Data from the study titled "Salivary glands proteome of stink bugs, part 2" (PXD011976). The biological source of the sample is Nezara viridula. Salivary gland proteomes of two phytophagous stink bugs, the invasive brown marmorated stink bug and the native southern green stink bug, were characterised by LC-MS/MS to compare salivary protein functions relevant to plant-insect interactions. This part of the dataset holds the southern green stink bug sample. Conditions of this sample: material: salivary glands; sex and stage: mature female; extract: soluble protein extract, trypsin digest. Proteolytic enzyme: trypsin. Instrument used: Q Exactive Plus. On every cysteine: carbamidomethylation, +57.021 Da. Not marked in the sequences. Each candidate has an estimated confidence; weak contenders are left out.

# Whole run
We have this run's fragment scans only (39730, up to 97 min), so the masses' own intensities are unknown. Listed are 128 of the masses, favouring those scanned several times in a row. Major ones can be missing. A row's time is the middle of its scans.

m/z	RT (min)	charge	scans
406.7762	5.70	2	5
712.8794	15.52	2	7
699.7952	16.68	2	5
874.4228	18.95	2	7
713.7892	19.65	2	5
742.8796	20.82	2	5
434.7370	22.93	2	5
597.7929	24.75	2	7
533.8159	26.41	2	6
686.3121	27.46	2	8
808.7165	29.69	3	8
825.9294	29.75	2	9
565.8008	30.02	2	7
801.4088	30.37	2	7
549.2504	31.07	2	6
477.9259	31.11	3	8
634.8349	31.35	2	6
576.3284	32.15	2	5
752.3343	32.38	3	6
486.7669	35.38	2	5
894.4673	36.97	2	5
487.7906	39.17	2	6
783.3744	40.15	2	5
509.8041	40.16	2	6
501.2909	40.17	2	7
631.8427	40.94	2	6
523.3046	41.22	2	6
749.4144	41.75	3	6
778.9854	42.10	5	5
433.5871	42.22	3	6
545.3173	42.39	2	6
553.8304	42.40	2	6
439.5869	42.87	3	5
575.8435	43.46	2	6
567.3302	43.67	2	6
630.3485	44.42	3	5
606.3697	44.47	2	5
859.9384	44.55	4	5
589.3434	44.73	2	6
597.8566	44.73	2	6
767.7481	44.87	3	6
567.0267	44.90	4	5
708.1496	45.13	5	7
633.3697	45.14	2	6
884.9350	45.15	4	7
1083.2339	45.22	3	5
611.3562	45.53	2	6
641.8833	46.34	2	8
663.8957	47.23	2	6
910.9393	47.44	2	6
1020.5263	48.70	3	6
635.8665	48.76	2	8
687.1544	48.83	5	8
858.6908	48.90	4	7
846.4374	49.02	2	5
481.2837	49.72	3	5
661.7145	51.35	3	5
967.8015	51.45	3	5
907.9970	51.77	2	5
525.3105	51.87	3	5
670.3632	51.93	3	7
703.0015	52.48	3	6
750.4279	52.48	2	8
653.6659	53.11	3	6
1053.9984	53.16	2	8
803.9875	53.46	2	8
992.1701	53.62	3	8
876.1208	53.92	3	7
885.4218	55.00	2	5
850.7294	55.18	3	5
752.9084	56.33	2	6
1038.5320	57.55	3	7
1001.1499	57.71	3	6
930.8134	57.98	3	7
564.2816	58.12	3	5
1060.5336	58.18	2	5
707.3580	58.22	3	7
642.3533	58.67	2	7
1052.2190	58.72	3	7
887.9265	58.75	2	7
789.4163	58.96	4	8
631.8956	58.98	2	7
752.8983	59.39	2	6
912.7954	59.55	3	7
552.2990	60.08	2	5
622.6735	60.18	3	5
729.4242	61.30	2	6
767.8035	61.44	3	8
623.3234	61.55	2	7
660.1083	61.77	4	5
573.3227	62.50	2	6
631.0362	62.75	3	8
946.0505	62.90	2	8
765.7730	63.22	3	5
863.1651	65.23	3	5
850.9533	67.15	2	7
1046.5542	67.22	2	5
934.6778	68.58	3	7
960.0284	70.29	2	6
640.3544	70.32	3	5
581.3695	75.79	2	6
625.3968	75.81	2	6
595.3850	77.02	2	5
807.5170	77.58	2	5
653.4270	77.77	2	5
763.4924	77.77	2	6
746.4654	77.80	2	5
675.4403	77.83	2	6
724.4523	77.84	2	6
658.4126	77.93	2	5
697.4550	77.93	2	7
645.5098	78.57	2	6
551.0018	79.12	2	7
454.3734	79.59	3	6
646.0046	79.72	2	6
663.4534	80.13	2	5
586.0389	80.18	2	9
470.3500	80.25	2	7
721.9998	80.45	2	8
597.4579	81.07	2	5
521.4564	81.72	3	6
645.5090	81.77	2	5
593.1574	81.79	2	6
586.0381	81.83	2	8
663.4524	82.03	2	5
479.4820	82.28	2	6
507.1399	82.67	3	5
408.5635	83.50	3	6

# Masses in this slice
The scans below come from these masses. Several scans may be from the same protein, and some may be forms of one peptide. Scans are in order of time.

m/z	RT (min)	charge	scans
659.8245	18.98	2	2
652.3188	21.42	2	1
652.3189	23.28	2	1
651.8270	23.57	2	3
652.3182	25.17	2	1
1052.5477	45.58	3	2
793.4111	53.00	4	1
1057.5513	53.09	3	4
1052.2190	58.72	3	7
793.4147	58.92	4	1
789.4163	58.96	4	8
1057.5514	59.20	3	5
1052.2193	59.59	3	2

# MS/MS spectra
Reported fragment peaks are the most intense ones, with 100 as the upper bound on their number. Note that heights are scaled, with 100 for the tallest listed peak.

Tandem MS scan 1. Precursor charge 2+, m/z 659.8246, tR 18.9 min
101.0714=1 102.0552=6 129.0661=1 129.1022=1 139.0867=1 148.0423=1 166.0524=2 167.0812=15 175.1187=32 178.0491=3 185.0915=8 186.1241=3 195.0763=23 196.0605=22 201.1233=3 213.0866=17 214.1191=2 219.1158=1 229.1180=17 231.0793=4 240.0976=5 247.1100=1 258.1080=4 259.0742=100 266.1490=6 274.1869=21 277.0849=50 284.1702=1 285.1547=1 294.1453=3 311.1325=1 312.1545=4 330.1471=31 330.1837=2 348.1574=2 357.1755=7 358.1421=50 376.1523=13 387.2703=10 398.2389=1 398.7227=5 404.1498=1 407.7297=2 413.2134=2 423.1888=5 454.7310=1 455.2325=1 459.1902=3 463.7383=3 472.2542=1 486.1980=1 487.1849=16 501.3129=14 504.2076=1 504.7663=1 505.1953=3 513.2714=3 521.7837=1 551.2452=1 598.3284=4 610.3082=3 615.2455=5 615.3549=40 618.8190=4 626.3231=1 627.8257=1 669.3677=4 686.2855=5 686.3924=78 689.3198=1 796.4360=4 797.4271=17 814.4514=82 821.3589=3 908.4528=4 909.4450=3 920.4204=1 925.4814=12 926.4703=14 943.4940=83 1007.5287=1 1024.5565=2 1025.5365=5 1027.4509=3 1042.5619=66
Candidates:
  EM[Oxidation]VEQANNLVR - 99%
Matched peaks: 101.0714: immonium Q | 102.0552: a1 | 175.1187: y1 | 201.1233: int(VE-CO) | 213.0866: b2-CH4SO | 219.1158: int(M[Oxidation]V-CO) | 229.1180: int(VE) | 240.0976: int(EQ-H2O) | 247.1100: int(M[Oxidation]V) | 258.1080: int(EQ) | 259.0742: b2-H2O | 274.1869: y2 | 277.0849: b2 | 312.1545: b3-CH4SO | 348.1574: a3 | 357.1755: int(VEQ) | 358.1421: b3-H2O | 376.1523: b3 | 387.2703: y3 | 407.7297: y7++ | 413.2134: int(ANNL) | 463.7383: y8-NH3++ | 472.2542: y8++ | 487.1849: b4-H2O | 501.3129: y4 | 504.2076: int(M[Oxidation]VEQ) | 505.1953: b4 | 513.2714: y9-NH3++ | 521.7837: y9++ | 598.3284: y5-NH3 | 615.2455: b5-H2O | 615.3549: y5 | 627.8257: p-CH4SO++ | 669.3677: y6-NH3 | 686.2855: b6-H2O | 686.3924: y6 | 797.4271: y7-NH3 | 814.4514: y7 | 925.4814: y8-H2O | 926.4703: y8-NH3 | 943.4940: y8 | 1024.5565: y9-H2O | 1025.5365: y9-NH3 | 1027.4509: b9-H2O | 1042.5619: y9

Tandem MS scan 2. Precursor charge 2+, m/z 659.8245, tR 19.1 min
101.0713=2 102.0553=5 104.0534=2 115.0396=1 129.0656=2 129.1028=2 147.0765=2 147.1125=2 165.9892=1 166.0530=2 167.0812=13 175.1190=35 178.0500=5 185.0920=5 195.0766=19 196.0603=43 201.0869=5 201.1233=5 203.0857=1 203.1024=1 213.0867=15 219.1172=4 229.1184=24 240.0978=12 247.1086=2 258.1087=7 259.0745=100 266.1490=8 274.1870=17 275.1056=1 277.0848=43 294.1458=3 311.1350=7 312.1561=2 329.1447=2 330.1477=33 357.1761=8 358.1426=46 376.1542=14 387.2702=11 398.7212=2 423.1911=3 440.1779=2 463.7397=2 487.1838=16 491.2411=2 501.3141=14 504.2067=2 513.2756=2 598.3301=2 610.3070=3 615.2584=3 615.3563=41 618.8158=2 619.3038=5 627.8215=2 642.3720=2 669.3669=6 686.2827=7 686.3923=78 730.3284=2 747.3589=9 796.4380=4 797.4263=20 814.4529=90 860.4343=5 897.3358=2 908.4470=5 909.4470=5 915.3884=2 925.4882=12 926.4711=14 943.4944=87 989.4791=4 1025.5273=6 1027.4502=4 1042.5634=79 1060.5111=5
Same precursor as scan 1 and at about the same time. Shared peaks include scan 1's y2, y3, y4, y5, y6, y7, y8 and y9.
Candidates:
  EM[Oxidation]VEQANNLVR - 99%
Matched peaks: 101.0713: immonium Q | 102.0553: a1 | 104.0534: immonium M | 175.1190: y1 | 201.1233: int(VE-CO) | 213.0867: b2-CH4SO | 219.1172: int(M[Oxidation]V-CO) | 229.1184: int(VE) | 240.0978: int(EQ-H2O) | 247.1086: int(M[Oxidation]V) | 258.1087: int(EQ) | 259.0745: b2-H2O | 274.1870: y2 | 277.0848: b2 | 311.1350: int(EQA-H2O) | 312.1561: b3-CH4SO | 329.1447: int(EQA) | 357.1761: int(VEQ) | 358.1426: b3-H2O | 376.1542: b3 | 387.2702: y3 | 463.7397: y8-NH3++ | 487.1838: b4-H2O | 501.3141: y4 | 513.2756: y9-NH3++ | 598.3301: y5-NH3 | 615.3563: y5 | 627.8215: p-CH4SO++ | 669.3669: y6-NH3 | 686.2827: b6-H2O | 686.3923: y6 | 797.4263: y7-NH3 | 814.4529: y7 | 925.4882: y8-H2O | 926.4711: y8-NH3 | 943.4944: y8 | 1025.5273: y9-NH3 | 1027.4502: b9-H2O | 1042.5634: y9

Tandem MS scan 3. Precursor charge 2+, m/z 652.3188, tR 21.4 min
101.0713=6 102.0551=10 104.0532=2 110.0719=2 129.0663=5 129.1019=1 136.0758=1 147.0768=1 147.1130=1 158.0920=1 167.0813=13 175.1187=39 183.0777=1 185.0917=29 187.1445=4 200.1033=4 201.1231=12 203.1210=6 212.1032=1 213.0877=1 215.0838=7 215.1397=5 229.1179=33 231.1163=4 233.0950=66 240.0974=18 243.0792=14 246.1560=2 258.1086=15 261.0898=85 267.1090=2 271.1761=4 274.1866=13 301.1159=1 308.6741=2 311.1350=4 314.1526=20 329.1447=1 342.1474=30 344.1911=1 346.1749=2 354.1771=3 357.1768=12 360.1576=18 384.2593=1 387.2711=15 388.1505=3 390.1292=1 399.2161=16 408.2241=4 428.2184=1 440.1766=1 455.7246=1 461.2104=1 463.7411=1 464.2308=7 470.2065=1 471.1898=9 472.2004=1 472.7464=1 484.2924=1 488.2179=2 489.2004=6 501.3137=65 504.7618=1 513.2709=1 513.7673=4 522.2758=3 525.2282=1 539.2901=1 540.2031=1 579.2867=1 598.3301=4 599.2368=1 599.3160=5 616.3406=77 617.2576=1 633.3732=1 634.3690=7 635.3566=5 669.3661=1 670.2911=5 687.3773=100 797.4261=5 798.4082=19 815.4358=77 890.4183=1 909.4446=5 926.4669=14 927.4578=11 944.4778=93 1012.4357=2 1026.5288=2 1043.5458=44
Against scan 2, this peptide measures about 15.01 Da lighter. Recurring here: that scan's y1, y2, y3 and y4.
Candidates:
  EMVEQAN[Deamidated]NLVR - 99%
Matched peaks: 101.0713: immonium Q | 102.0551: a1 | 104.0532: immonium M | 158.0920: y1-NH3 | 175.1187: y1 | 200.1033: int(QA) | 201.1231: int(VE-CO) | 203.1210: int(MV-CO) | 229.1179: int(VE) | 231.1163: int(MV) | 233.0950: a2 | 240.0974: int(EQ-H2O) | 243.0792: b2-H2O | 258.1086: int(EQ) | 261.0898: b2 | 274.1866: y2 | 301.1159: int(AN[Deamidated]N) | 308.6741: y5++ | 311.1350: int(EQA-H2O) | 329.1447: int(EQA) | 342.1474: b3-H2O | 344.1911: y6++ | 357.1768: int(VEQ) | 360.1576: b3 | 387.2711: y3 | 408.2241: y7++ | 463.7411: y8-H2O++ | 464.2308: y8-NH3++ | 471.1898: b4-H2O | 472.7464: y8++ | 488.2179: int(MVEQ) | 489.2004: b4 | 501.3137: y4 | 513.2709: y9-H2O++ | 513.7673: y9-NH3++ | 522.2758: y9++ | 579.2867: y10-NH3++ | 599.3160: y5-NH3 | 616.3406: y5 | 617.2576: b5 | 670.2911: b6-H2O | 687.3773: y6 | 798.4082: y7-NH3 | 815.4358: y7 | 926.4669: y8-H2O | 927.4578: y8-NH3 | 944.4778: y8 | 1012.4357: b9-H2O | 1026.5288: y9-NH3 | 1043.5458: y9

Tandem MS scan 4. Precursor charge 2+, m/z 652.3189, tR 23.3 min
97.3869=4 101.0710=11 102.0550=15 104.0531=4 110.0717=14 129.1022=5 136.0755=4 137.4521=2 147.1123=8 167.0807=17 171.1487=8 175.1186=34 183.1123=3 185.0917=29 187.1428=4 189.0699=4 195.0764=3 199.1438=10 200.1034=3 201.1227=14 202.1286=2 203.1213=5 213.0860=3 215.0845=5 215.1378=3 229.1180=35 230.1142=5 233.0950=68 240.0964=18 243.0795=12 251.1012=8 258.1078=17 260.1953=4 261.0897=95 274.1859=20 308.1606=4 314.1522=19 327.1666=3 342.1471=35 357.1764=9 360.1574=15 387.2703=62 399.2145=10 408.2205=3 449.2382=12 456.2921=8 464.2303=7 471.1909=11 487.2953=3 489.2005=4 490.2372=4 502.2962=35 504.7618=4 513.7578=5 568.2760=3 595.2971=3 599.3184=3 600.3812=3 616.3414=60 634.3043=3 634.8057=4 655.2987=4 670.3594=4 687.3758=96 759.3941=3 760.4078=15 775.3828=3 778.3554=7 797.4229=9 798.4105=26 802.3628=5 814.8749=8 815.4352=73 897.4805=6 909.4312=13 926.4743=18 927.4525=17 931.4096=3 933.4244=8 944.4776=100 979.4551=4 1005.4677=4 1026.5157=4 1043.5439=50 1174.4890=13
The same precursor as scan 3, but 2 min later. A modification may sit on another residue here, which would move the fragments between the two sites. Recurring here: scan 3's y2, y3, y5, y6, y7, y7++, y8 and y9.
Candidates:
  EMVEQANN[Deamidated]LVR - 99%
Matched peaks: 101.0710: immonium Q | 102.0550: a1 | 104.0531: immonium M | 175.1186: y1 | 200.1034: int(QA) | 201.1227: int(VE-CO) | 202.1286: int(VE-CO) 13C | 229.1180: int(VE) | 230.1142: int(EQ-CO) | 233.0950: a2 | 240.0964: int(EQ-H2O) | 243.0795: b2-H2O | 258.1078: int(EQ) | 261.0897: b2 | 274.1859: y2 | 342.1471: b3-H2O | 357.1764: int(VEQ) | 360.1574: b3 | 387.2703: y3 | 408.2205: y7++ | 464.2303: y8-NH3++ | 471.1909: b4-H2O | 489.2005: b4 | 502.2962: y4 | 513.7578: y9-NH3++ | 599.3184: y5-NH3 | 616.3414: y5 | 687.3758: y6 | 798.4105: y7-NH3 | 815.4352: y7 | 926.4743: y8-H2O | 927.4525: y8-NH3 | 944.4776: y8 | 1026.5157: y9-NH3 | 1043.5439: y9

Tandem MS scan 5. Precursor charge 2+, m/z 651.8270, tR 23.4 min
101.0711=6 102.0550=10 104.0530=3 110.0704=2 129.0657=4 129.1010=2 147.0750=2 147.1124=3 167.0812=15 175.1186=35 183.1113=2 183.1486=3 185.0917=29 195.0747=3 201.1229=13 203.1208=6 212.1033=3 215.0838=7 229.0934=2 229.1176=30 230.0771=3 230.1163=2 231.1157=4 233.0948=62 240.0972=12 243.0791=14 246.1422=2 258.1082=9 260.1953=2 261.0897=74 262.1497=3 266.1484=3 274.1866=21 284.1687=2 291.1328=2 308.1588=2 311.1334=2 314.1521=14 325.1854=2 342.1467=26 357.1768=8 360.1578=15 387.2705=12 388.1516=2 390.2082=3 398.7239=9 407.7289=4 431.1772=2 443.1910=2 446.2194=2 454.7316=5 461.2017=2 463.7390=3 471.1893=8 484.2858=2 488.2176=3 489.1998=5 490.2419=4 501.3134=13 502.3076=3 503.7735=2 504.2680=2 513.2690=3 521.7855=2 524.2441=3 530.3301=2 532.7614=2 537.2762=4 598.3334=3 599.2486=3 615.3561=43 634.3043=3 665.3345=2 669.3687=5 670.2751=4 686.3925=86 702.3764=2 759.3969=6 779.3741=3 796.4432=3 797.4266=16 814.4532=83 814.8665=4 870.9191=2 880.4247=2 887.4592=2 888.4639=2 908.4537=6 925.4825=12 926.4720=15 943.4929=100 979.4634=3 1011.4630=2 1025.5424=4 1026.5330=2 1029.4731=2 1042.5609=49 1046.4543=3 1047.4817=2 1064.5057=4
Compared with scan 3, this peptide measures about 0.98 Da lighter. Shared peaks include scan 3's b2, b3, b4, y1, y2, y3 and y4. Moved by the same mass, divided by the ion's charge: scan 3's y5 to 615.3561, y6 to 686.3925, y7 to 814.4532, y7++ to 407.7289, y8 to 943.4929.
Candidates:
  EMVEQANNLVR - 99%
Matched peaks: 101.0711: immonium Q | 102.0550: a1 | 104.0530: immonium M | 175.1186: y1 | 201.1229: int(VE-CO) | 203.1208: int(MV-CO) | 229.0934: int(NN) | 229.1176: int(VE) | 231.1157: int(MV) | 233.0948: a2 | 240.0972: int(EQ-H2O) | 243.0791: b2-H2O | 258.1082: int(EQ) | 261.0897: b2 | 274.1866: y2 | 342.1467: b3-H2O | 357.1768: int(VEQ) | 360.1578: b3 | 387.2705: y3 | 407.7289: y7++ | 461.2017: a4 | 463.7390: y8-NH3++ | 471.1893: b4-H2O | 484.2858: y4-NH3 | 488.2176: int(MVEQ) | 489.1998: b4 | 501.3134: y4 | 513.2690: y9-NH3++ | 521.7855: y9++ | 598.3334: y5-NH3 | 599.2486: b5-H2O | 615.3561: y5 | 669.3687: y6-NH3 | 686.3925: y6 | 797.4266: y7-NH3 | 814.4532: y7 | 925.4825: y8-H2O | 926.4720: y8-NH3 | 943.4929: y8 | 1011.4630: b9-H2O | 1025.5424: y9-NH3 | 1029.4731: b9 | 1042.5609: y9

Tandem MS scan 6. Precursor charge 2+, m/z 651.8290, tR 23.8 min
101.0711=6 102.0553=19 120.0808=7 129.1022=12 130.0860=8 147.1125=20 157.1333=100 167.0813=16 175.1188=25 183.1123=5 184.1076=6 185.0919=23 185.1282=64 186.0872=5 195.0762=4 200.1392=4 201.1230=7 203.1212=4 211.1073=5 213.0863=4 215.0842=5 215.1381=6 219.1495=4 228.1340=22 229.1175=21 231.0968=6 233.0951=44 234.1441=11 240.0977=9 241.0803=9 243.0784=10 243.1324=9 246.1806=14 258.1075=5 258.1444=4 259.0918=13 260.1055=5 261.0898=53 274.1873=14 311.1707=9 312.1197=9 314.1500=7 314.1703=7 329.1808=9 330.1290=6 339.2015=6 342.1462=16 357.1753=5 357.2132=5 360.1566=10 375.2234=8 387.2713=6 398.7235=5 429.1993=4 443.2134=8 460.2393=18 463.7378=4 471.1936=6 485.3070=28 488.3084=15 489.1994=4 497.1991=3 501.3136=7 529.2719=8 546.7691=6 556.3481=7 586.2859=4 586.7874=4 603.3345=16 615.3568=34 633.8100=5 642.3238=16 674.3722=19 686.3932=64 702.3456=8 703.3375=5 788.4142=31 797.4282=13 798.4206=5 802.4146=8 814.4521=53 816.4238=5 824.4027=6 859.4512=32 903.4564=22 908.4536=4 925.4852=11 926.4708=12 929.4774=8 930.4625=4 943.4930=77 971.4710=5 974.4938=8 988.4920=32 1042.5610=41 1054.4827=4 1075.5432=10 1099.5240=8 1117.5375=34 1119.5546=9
The same precursor as scan 5 and at about the same time. The peaks in common include scan 5's y2, y3, y4, y5, y6, y7, y8 and y9.
Candidates:
  EMVEQANNLVR - 99%
Matched peaks: 101.0711: immonium Q | 102.0553: a1 | 175.1188: y1 | 233.0951: a2 | 243.0784: b2-H2O | 261.0898: b2 | 274.1873: y2 | 342.1462: b3-H2O | 357.1753: int(VEQ) | 360.1566: b3 | 387.2713: y3 | 463.7378: y8-NH3++ | 471.1936: b4-H2O | 489.1994: b4 | 501.3136: y4 | 615.3568: y5 | 686.3932: y6 | 797.4282: y7-NH3 | 814.4521: y7 | 925.4852: y8-H2O | 926.4708: y8-NH3 | 943.4930: y8 | 1042.5610: y9

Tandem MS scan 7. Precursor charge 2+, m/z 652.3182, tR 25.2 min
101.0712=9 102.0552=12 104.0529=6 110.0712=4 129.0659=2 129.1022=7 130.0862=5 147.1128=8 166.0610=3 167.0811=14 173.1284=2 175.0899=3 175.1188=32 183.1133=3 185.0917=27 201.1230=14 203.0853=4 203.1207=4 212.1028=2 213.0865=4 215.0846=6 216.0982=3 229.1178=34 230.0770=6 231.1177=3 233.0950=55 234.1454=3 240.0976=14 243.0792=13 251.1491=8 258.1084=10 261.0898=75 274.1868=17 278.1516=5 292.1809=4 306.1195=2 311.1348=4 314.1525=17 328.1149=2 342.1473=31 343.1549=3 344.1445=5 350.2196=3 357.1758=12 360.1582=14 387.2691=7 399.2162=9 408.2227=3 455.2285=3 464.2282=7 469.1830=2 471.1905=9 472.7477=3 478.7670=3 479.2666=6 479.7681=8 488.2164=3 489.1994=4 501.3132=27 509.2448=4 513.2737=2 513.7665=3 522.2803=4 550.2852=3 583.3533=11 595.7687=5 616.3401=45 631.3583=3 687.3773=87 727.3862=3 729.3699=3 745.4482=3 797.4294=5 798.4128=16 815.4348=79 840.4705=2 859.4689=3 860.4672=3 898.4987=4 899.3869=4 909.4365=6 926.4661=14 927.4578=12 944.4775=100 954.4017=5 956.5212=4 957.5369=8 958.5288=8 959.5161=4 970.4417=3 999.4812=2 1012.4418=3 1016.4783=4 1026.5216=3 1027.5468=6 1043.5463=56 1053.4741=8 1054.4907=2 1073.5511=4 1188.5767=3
Same precursor as scan 3, but 4 min later. Recurring here: that scan's y5, y6, y7, y7++, y8, y8++, y9 and y9++.
Candidates:
  EMVEQAN[Deamidated]NLVR - 98%
Matched peaks: 101.0712: immonium Q | 102.0552: a1 | 104.0529: immonium M | 175.1188: y1 | 201.1230: int(VE-CO) | 203.1207: int(MV-CO) | 229.1178: int(VE) | 230.0770: int(N[Deamidated]N) | 231.1177: int(MV) | 233.0950: a2 | 240.0976: int(EQ-H2O) | 243.0792: b2-H2O | 258.1084: int(EQ) | 261.0898: b2 | 274.1868: y2 | 342.1473: b3-H2O | 357.1758: int(VEQ) | 360.1582: b3 | 387.2691: y3 | 408.2227: y7++ | 464.2282: y8-NH3++ | 471.1905: b4-H2O | 472.7477: y8++ | 488.2164: int(MVEQ) | 489.1994: b4 | 501.3132: y4 | 513.2737: y9-H2O++ | 513.7665: y9-NH3++ | 522.2803: y9++ | 616.3401: y5 | 687.3773: y6 | 798.4128: y7-NH3 | 815.4348: y7 | 926.4661: y8-H2O | 927.4578: y8-NH3 | 944.4775: y8 | 1012.4418: b9-H2O | 1026.5216: y9-NH3 | 1043.5463: y9

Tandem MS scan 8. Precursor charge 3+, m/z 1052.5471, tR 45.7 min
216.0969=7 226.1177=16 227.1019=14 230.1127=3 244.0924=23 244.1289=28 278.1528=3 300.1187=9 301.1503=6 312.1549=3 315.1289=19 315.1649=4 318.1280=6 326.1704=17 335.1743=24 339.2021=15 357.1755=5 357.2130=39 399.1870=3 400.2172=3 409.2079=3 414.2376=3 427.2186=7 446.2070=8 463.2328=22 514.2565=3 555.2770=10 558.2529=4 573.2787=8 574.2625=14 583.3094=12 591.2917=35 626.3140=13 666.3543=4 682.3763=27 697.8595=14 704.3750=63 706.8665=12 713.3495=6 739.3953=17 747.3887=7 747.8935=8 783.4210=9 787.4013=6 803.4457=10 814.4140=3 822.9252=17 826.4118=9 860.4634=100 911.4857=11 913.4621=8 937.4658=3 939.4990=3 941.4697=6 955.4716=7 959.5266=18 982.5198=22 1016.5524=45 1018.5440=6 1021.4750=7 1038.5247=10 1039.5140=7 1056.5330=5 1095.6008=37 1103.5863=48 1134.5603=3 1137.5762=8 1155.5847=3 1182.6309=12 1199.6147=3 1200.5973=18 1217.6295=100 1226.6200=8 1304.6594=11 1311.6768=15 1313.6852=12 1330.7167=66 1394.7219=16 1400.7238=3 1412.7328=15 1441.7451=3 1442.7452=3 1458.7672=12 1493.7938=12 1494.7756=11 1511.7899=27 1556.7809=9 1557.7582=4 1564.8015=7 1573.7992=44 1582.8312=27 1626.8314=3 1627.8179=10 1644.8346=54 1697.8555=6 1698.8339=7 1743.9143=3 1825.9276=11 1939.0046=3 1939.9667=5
Candidates:
  DKIPEVTQALSETVAN[Deamidated]QINSGVGVIQQGMK - 99%
Matched peaks: 216.0969: int(N[Deamidated]Q-CO) | 226.1177: b2-H2O | 227.1019: b2-NH3 | 230.1127: int(TQ) | 244.0924: int(N[Deamidated]Q) | 244.1289: b2 | 278.1528: y2 | 300.1187: int(SET-H2O) | 301.1503: int(TQA) | 315.1289: int(AN[Deamidated]Q) | 315.1649: int(INS) | 318.1280: int(SET) | 326.1704: int(PEV) | 335.1743: y3 | 339.2021: b3-H2O | 357.1755: int(N[Deamidated]QI) | 357.2130: b3 | 400.2172: int(VTQA) | 414.2376: int(TQAL) | 427.2186: int(PEVT) | 446.2070: y4-NH3 | 463.2328: y4 | 555.2770: int(PEVTQ) | 574.2625: y5-NH3 | 583.3094: b5 | 591.2917: y5 | 626.3140: int(PEVTQA) | 682.3763: b6 | 697.8595: b13-H2O++ | 704.3750: y6 | 706.8665: b13++ | 747.3887: b14-H2O++ | 747.8935: b14-NH3++ | 783.4210: b7 | 787.4013: y15++ | 803.4457: y7 | 814.4140: y16-NH3++ | 822.9252: y16++ | 860.4634: y8 | 911.4857: b8 | 913.4621: b17++ | 959.5266: y9 | 982.5198: b9 | 1016.5524: y10 | 1095.6008: b10 | 1103.5863: y11 | 1182.6309: b11 | 1199.6147: y12-H2O | 1200.5973: y12-NH3 | 1217.6295: y12 | 1226.6200: b24++ | 1311.6768: b12 | 1313.6852: y13-NH3 | 1330.7167: y13 | 1394.7219: b13-H2O | 1412.7328: b13 | 1441.7451: y14-NH3 | 1442.7452: y14-NH3 13C | 1458.7672: y14 | 1493.7938: b14-H2O | 1494.7756: b14-NH3 | 1511.7899: b14 | 1556.7809: y15-NH3 | 1573.7992: y15 | 1582.8312: b15 | 1626.8314: y16-H2O | 1627.8179: y16-NH3 | 1644.8346: y16 | 1697.8555: b16 | 1743.9143: y17 | 1825.9276: b17 | 1939.0046: b18

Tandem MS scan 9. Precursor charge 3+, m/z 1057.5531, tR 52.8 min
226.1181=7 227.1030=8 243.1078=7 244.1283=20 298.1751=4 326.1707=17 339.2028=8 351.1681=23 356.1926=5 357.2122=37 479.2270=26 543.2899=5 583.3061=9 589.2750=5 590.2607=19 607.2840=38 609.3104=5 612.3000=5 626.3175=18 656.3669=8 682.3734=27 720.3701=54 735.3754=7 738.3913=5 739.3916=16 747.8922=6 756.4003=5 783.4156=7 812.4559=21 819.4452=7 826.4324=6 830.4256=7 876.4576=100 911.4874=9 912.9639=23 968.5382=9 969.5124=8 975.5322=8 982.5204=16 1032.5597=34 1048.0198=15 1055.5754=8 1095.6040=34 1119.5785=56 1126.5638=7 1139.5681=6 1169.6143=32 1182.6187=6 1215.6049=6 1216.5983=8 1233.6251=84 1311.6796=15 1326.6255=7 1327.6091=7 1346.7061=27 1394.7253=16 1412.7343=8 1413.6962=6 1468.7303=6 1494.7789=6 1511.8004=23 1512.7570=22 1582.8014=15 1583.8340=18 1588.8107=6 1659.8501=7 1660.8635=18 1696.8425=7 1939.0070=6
Relative to scan 8, the neutral mass is about 15.02 Da heavier. Recurring here: that scan's b7, b8, b9, b10, b11, b12, b13 and b14. Moved by the same mass, divided by the ion's charge: scan 8's y15 to 1588.8107, y16 to 1659.8501, y16++ to 830.4256.
Candidates:
  DKIPEVTQALSETVANQINSGVGVIQQGM[Oxidation]K - 99%
Matched peaks: 226.1181: b2-H2O | 227.1030: b2-NH3 | 243.1078: int(NQ) | 244.1283: b2 | 326.1707: int(PEV) | 339.2028: b3-H2O | 351.1681: y3 | 356.1926: int(NQI) | 357.2122: b3 | 479.2270: y4 | 543.2899: y5-CH4SO | 583.3061: b5 | 590.2607: y5-NH3 | 607.2840: y5 | 626.3175: int(PEVTQA) | 656.3669: y6-CH4SO | 682.3734: b6 | 720.3701: y6 | 747.8922: b14-NH3++ | 756.4003: b14++ | 783.4156: b7 | 812.4559: y8-CH4SO | 819.4452: y7 | 830.4256: y16++ | 876.4576: y8 | 911.4874: b8 | 912.9639: b17++ | 969.5124: b18++ | 975.5322: y9 | 982.5204: b9 | 1032.5597: y10 | 1055.5754: y11-CH4SO | 1095.6040: b10 | 1119.5785: y11 | 1139.5681: b22-NH3++ | 1182.6187: b11 | 1215.6049: y12-H2O | 1216.5983: y12-NH3 | 1233.6251: y12 | 1311.6796: b12 | 1346.7061: y13 | 1394.7253: b13-H2O | 1412.7343: b13 | 1494.7789: b14-NH3 | 1511.8004: b14 | 1512.7570: b29++ | 1588.8107: y15 | 1659.8501: y16

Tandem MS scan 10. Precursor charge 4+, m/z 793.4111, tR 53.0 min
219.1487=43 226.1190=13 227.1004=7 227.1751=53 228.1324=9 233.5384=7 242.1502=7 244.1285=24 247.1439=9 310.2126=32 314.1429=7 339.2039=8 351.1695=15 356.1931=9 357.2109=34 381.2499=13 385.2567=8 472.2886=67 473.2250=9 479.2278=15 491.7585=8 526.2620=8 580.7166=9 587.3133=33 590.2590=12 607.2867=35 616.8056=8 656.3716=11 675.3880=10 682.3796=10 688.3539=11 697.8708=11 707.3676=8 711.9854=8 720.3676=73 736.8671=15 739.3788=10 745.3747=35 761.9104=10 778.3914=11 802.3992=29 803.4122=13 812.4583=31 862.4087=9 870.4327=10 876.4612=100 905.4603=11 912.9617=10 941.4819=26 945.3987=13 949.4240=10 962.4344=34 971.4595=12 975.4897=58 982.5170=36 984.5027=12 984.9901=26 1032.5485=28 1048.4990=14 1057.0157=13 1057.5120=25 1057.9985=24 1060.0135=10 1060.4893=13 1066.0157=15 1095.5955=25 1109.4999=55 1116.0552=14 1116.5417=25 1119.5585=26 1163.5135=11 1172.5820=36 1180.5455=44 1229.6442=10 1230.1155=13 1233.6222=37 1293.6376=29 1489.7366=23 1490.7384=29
The same neutral mass as scan 9, at another charge and at about the same time. The peaks in common include that scan's b17++, y3, y4, y5, y6, y8, y10 and y12.
Candidates:
  DKIPEVTQALSETVANQINSGVGVIQQGM[Oxidation]K - 90%
Matched peaks: 226.1190: b2-H2O | 227.1004: b2-NH3 | 244.1285: b2 | 314.1429: int(ANQ) | 339.2039: b3-H2O | 351.1695: y3 | 356.1931: int(NQI) | 357.2109: b3 | 479.2278: y4 | 491.7585: b9++ | 590.2590: y5-NH3 | 607.2867: y5 | 656.3716: y6-CH4SO | 682.3796: b6 | 697.8708: b13-H2O++ | 720.3676: y6 | 802.3992: y7-NH3 | 812.4583: y8-CH4SO | 876.4612: y8 | 912.9617: b17++ | 982.5170: b9 | 1032.5485: y10 | 1095.5955: b10 | 1233.6222: y12

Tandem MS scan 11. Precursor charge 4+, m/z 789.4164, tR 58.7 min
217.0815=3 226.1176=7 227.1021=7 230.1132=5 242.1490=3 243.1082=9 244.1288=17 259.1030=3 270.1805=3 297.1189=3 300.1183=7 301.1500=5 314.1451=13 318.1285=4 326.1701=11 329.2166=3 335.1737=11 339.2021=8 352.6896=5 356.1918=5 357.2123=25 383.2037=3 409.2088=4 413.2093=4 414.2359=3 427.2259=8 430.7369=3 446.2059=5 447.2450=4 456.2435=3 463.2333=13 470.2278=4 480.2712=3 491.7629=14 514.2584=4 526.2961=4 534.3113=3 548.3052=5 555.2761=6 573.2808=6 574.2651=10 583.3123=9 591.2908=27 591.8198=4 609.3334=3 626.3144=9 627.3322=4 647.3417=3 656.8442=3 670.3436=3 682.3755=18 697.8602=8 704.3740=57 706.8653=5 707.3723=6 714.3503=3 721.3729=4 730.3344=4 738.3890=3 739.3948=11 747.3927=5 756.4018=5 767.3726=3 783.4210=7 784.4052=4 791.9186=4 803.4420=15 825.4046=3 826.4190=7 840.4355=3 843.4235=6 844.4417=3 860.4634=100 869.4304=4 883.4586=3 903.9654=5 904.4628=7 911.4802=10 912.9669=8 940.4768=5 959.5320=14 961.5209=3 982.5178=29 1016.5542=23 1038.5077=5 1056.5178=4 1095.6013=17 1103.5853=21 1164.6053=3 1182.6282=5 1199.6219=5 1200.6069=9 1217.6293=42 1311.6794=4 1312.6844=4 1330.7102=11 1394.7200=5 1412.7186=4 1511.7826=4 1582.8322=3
Relative to scan 8, the neutral mass is about 0.98 Da lighter. Recurring here: that scan's y6, y7, y8, y9, y10, y11, y12 and y13. Moved by the same mass, divided by the ion's charge: scan 8's b17++ to 912.9669.
Candidates:
  DKIPEVTQALSETVANQINSGVGVIQQGMK - 99%
Matched peaks: 217.0815: int(SE) | 226.1176: b2-H2O | 227.1021: b2-NH3 | 230.1132: int(TQ) | 242.1490: int(QI) | 243.1082: int(NQ) | 244.1288: b2 | 259.1030: int(NSG) | 270.1805: int(GVI) | 300.1183: int(SET-H2O) | 301.1500: int(TQA) | 314.1451: int(ANQ) | 318.1285: int(SET) | 326.1701: int(PEV) | 329.2166: a3 | 335.1737: y3 | 339.2021: b3-H2O | 352.6896: y6++ | 356.1918: int(NQI) | 357.2123: b3 | 414.2359: int(TQAL) | 427.2259: int(ANQI) | 430.7369: y8++ | 446.2059: y4-NH3 | 456.2435: b8++ | 463.2333: y4 | 480.2712: y9++ | 491.7629: b9++ | 548.3052: b10++ | 555.2761: int(PEVTQ) | 574.2651: y5-NH3 | 583.3123: b5 | 591.2908: y5 | 591.8198: b11++ | 626.3144: int(PEVTQA) | 647.3417: b12-H2O++ | 682.3755: b6 | 697.8602: b13-H2O++ | 704.3740: y6 | 706.8653: b13++ | 707.3723: b13++ 13C | 721.3729: y14-NH3++ | 747.3927: b14-H2O++ | 756.4018: b14++ | 783.4210: b7 | 791.9186: b15++ | 803.4420: y7 | 860.4634: y8 | 903.9654: b17-H2O++ | 904.4628: b17-NH3++ | 911.4802: b8 | 912.9669: b17++ | 959.5320: y9 | 982.5178: b9 | 1016.5542: y10 | 1095.6013: b10 | 1103.5853: y11 | 1182.6282: b11 | 1199.6219: y12-H2O | 1200.6069: y12-NH3 | 1217.6293: y12 | 1311.6794: b12 | 1312.6844: b12 13C | 1330.7102: y13 | 1394.7200: b13-H2O | 1412.7186: b13 | 1511.7826: b14 | 1582.8322: b15

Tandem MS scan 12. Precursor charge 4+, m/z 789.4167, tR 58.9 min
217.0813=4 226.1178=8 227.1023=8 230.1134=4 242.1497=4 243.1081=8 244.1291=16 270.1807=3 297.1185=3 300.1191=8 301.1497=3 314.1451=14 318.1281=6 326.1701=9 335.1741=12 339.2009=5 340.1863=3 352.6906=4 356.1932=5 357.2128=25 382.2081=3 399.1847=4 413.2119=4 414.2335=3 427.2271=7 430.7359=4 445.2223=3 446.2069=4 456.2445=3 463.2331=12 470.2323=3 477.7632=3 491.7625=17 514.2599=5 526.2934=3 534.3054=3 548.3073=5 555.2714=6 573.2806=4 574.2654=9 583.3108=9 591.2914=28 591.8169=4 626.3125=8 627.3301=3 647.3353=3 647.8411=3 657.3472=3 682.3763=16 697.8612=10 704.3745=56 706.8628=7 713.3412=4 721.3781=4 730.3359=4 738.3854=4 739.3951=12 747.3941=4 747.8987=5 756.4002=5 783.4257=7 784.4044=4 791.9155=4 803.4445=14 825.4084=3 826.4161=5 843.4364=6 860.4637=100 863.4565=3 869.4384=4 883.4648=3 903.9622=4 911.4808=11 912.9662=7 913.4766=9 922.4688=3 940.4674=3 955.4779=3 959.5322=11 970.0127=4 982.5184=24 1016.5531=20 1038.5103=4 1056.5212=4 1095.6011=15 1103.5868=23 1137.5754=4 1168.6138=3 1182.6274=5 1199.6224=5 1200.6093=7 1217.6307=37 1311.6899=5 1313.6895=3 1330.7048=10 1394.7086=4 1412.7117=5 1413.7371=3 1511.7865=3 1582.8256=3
Same precursor as scan 11 and at about the same time. Shared peaks include scan 11's y7, y8, y8++, y9, y10, y11, y12 and y13.
Candidates:
  DKIPEVTQALSETVANQINSGVGVIQQGMK - 99%
Matched peaks: 217.0813: int(SE) | 226.1178: b2-H2O | 227.1023: b2-NH3 | 230.1134: int(TQ) | 242.1497: int(QI) | 243.1081: int(NQ) | 244.1291: b2 | 270.1807: int(GVI) | 300.1191: int(SET-H2O) | 301.1497: int(TQA) | 314.1451: int(ANQ) | 318.1281: int(SET) | 326.1701: int(PEV) | 335.1741: y3 | 339.2009: b3-H2O | 340.1863: b3-NH3 | 352.6906: y6++ | 356.1932: int(NQI) | 357.2128: b3 | 413.2119: int(VANQ) | 414.2335: int(TQAL) | 427.2271: int(ANQI) | 430.7359: y8++ | 445.2223: y4-H2O | 446.2069: y4-NH3 | 456.2445: b8++ | 463.2331: y4 | 470.2323: int(NQIN) | 491.7625: b9++ | 548.3073: b10++ | 574.2654: y5-NH3 | 583.3108: b5 | 591.2914: y5 | 591.8169: b11++ | 626.3125: int(PEVTQA) | 647.3353: b12-H2O++ | 647.8411: b12-H2O++ 13C | 657.3472: y13-NH3++ | 682.3763: b6 | 697.8612: b13-H2O++ | 704.3745: y6 | 706.8628: b13++ | 721.3781: y14-NH3++ | 747.3941: b14-H2O++ | 747.8987: b14-H2O++ 13C | 756.4002: b14++ | 783.4257: b7 | 791.9155: b15++ | 803.4445: y7 | 843.4364: y8-NH3 | 860.4637: y8 | 863.4565: y17-NH3++ | 903.9622: b17-H2O++ | 911.4808: b8 | 912.9662: b17++ | 913.4766: y18-H2O++ | 959.5322: y9 | 982.5184: b9 | 1016.5531: y10 | 1095.6011: b10 | 1103.5868: y11 | 1182.6274: b11 | 1199.6224: y12-H2O | 1200.6093: y12-NH3 | 1217.6307: y12 | 1313.6895: y13-NH3 | 1330.7048: y13 | 1394.7086: b13-H2O | 1412.7117: b13 | 1511.7865: b14 | 1582.8256: b15

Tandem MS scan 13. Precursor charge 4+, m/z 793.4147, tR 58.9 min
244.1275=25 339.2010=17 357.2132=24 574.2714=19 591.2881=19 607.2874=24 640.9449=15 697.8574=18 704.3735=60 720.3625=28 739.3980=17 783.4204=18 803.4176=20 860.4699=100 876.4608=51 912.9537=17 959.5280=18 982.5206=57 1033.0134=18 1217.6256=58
The same neutral mass as scan 9, in a different charge state, but 6 min later. Recurring here: scan 9's b2, b3, b7, b9, b17++, y5, y6 and y8.
Candidates:
  DKIPEVTQALSETVANQINSGVGVIQQGM[Oxidation]K - 90%
Matched peaks: 244.1275: b2 | 339.2010: b3-H2O | 357.2132: b3 | 607.2874: y5 | 697.8574: b13-H2O++ | 720.3625: y6 | 783.4204: b7 | 876.4608: y8 | 912.9537: b17++ | 982.5206: b9 | 1217.6256: b24-NH3++

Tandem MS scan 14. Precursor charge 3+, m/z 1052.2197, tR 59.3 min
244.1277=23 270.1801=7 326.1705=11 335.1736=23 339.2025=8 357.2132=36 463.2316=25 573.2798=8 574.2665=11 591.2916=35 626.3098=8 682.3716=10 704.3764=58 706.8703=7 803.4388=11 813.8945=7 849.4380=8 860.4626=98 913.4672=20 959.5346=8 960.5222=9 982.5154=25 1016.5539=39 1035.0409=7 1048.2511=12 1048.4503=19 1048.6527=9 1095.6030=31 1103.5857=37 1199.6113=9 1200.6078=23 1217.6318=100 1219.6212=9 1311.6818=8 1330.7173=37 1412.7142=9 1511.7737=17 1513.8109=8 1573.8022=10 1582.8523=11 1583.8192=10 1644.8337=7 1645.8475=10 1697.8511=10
Same neutral mass as scan 12, at another charge and at about the same time. Recurring here: scan 12's y6, y7, y8, y9, y10, y11, y12 and y13.
Candidates:
  DKIPEVTQALSETVANQINSGVGVIQQGMK - 99%
Matched peaks: 244.1277: b2 | 270.1801: int(GVI) | 326.1705: int(PEV) | 335.1736: y3 | 339.2025: b3-H2O | 357.2132: b3 | 463.2316: y4 | 574.2665: y5-NH3 | 591.2916: y5 | 626.3098: int(PEVTQA) | 682.3716: b6 | 704.3764: y6 | 706.8703: b13++ | 803.4388: y7 | 860.4626: y8 | 913.4672: y18-H2O++ | 959.5346: y9 | 960.5222: b18-H2O++ | 982.5154: b9 | 1016.5539: y10 | 1095.6030: b10 | 1103.5857: y11 | 1199.6113: y12-H2O | 1200.6078: y12-NH3 | 1217.6318: y12 | 1311.6818: b12 | 1330.7173: y13 | 1412.7142: b13 | 1511.7737: b14 | 1582.8523: b15

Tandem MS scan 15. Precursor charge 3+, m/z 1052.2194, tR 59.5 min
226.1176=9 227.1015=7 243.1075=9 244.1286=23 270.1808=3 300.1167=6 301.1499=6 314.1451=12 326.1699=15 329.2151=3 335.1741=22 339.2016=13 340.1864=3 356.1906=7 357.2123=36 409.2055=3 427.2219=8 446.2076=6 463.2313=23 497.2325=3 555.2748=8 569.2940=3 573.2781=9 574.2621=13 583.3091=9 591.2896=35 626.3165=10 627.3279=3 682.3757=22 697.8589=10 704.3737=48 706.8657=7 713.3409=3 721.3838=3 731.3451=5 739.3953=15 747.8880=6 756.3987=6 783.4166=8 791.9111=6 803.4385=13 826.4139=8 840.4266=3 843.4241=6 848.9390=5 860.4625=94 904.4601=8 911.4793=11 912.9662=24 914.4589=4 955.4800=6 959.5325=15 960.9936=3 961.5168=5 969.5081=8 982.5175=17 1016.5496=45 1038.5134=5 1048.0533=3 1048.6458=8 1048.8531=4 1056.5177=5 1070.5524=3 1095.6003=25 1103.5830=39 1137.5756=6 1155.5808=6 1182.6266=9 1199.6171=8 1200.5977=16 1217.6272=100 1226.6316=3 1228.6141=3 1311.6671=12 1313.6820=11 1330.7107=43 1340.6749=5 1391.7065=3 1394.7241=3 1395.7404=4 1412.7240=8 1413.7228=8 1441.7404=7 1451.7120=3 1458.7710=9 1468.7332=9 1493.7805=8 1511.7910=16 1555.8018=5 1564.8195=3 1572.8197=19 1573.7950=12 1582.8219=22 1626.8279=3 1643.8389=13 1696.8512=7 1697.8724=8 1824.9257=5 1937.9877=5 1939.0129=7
Same neutral mass as scan 11, at another charge. Recurring here: that scan's y6, y7, y8, y9, y10, y11, y12 and y13.
Candidates:
  DKIPEVTQALSETVANQINSGVGVIQQGMK - 99%
Matched peaks: 226.1176: b2-H2O | 227.1015: b2-NH3 | 243.1075: int(NQ) | 244.1286: b2 | 270.1808: int(GVI) | 301.1499: int(TQA) | 314.1451: int(ANQ) | 326.1699: int(PEV) | 329.2151: a3 | 335.1741: y3 | 339.2016: b3-H2O | 340.1864: b3-NH3 | 356.1906: int(NQI) | 357.2123: b3 | 446.2076: y4-NH3 | 463.2313: y4 | 555.2748: int(PEVTQ) | 574.2621: y5-NH3 | 583.3091: b5 | 591.2896: y5 | 626.3165: int(PEVTQA) | 682.3757: b6 | 697.8589: b13-H2O++ | 704.3737: y6 | 706.8657: b13++ | 747.8880: b14-NH3++ | 756.3987: b14++ | 783.4166: b7 | 791.9111: b15++ | 803.4385: y7 | 840.4266: b16-NH3++ | 848.9390: b16++ | 860.4625: y8 | 904.4601: b17-NH3++ | 911.4793: b8 | 912.9662: b17++ | 959.5325: y9 | 960.9936: b18-NH3++ | 969.5081: b18++ | 982.5175: b9 | 1016.5496: y10 | 1095.6003: b10 | 1103.5830: y11 | 1182.6266: b11 | 1199.6171: y12-H2O | 1200.5977: y12-NH3 | 1217.6272: y12 | 1228.6141: y24-NH3++ | 1311.6671: b12 | 1313.6820: y13-NH3 | 1330.7107: y13 | 1394.7241: b13-H2O | 1412.7240: b13 | 1413.7228: b13 13C | 1441.7404: y14-NH3 | 1458.7710: y14 | 1493.7805: b14-H2O | 1511.7910: b14 | 1564.8195: b15-H2O | 1572.8197: y15 | 1582.8219: b15 | 1626.8279: y16-NH3 | 1643.8389: y16 | 1696.8512: b16 | 1824.9257: b17

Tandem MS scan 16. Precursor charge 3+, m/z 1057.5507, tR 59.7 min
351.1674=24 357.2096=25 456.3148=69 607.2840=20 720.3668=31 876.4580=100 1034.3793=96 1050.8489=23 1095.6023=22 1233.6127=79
The same neutral mass as scan 13, at another charge. Shared peaks include that scan's b3, y5, y6 and y8.
Candidates:
  DKIPEVTQALSETVANQINSGVGVIQQGM[Oxidation]K - 60%
Matched peaks: 351.1674: y3 | 357.2096: b3 | 607.2840: y5 | 720.3668: y6 | 876.4580: y8 | 1095.6023: b10 | 1233.6127: y12

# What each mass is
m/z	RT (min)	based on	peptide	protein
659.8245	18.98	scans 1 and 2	EM[Oxidation]VEQANNLVR	Neuropeptide (A0A9P0MZJ6)
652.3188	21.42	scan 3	EMVEQAN[Deamidated]NLVR	Neuropeptide (A0A9P0MZJ6)
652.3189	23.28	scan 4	EMVEQANN[Deamidated]LVR	Neuropeptide (A0A9P0MZJ6)
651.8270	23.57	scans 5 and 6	EMVEQANNLVR	Neuropeptide (A0A9P0MZJ6)
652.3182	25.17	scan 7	EMVEQAN[Deamidated]NLVR	Neuropeptide (A0A9P0MZJ6)
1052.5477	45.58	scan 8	DKIPEVTQALSETVAN[Deamidated]QINSGVGVIQQGMK	Neuropeptide (A0A9P0MZJ6)
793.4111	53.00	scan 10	DKIPEVTQALSETVANQINSGVGVIQQGM[Oxidation]K	Neuropeptide (A0A9P0MZJ6)
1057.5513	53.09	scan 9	DKIPEVTQALSETVANQINSGVGVIQQGM[Oxidation]K	Neuropeptide (A0A9P0MZJ6)
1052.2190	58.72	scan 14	DKIPEVTQALSETVANQINSGVGVIQQGMK	Neuropeptide (A0A9P0MZJ6)
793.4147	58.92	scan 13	DKIPEVTQALSETVANQINSGVGVIQQGM[Oxidation]K	Neuropeptide (A0A9P0MZJ6)
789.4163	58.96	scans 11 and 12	DKIPEVTQALSETVANQINSGVGVIQQGMK	Neuropeptide (A0A9P0MZJ6)
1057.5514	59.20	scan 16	DKIPEVTQALSETVANQINSGVGVIQQGM[Oxidation]K (uncertain)	Neuropeptide (A0A9P0MZJ6), if the peptide is right
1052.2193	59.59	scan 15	DKIPEVTQALSETVANQINSGVGVIQQGMK	Neuropeptide (A0A9P0MZJ6)

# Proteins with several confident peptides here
- Scans 1, 2, 3, 4, 5, 6, 7, 8, 9, 10, 11, 12, 13, 14 and 15: 2 peptides of Neuropeptide (NEZAVI_LOCUS15768, A0A9P0MZJ6). These scans cover residues 245-255 and 266-295 of its 402 residues. Scan 16 may belong here too.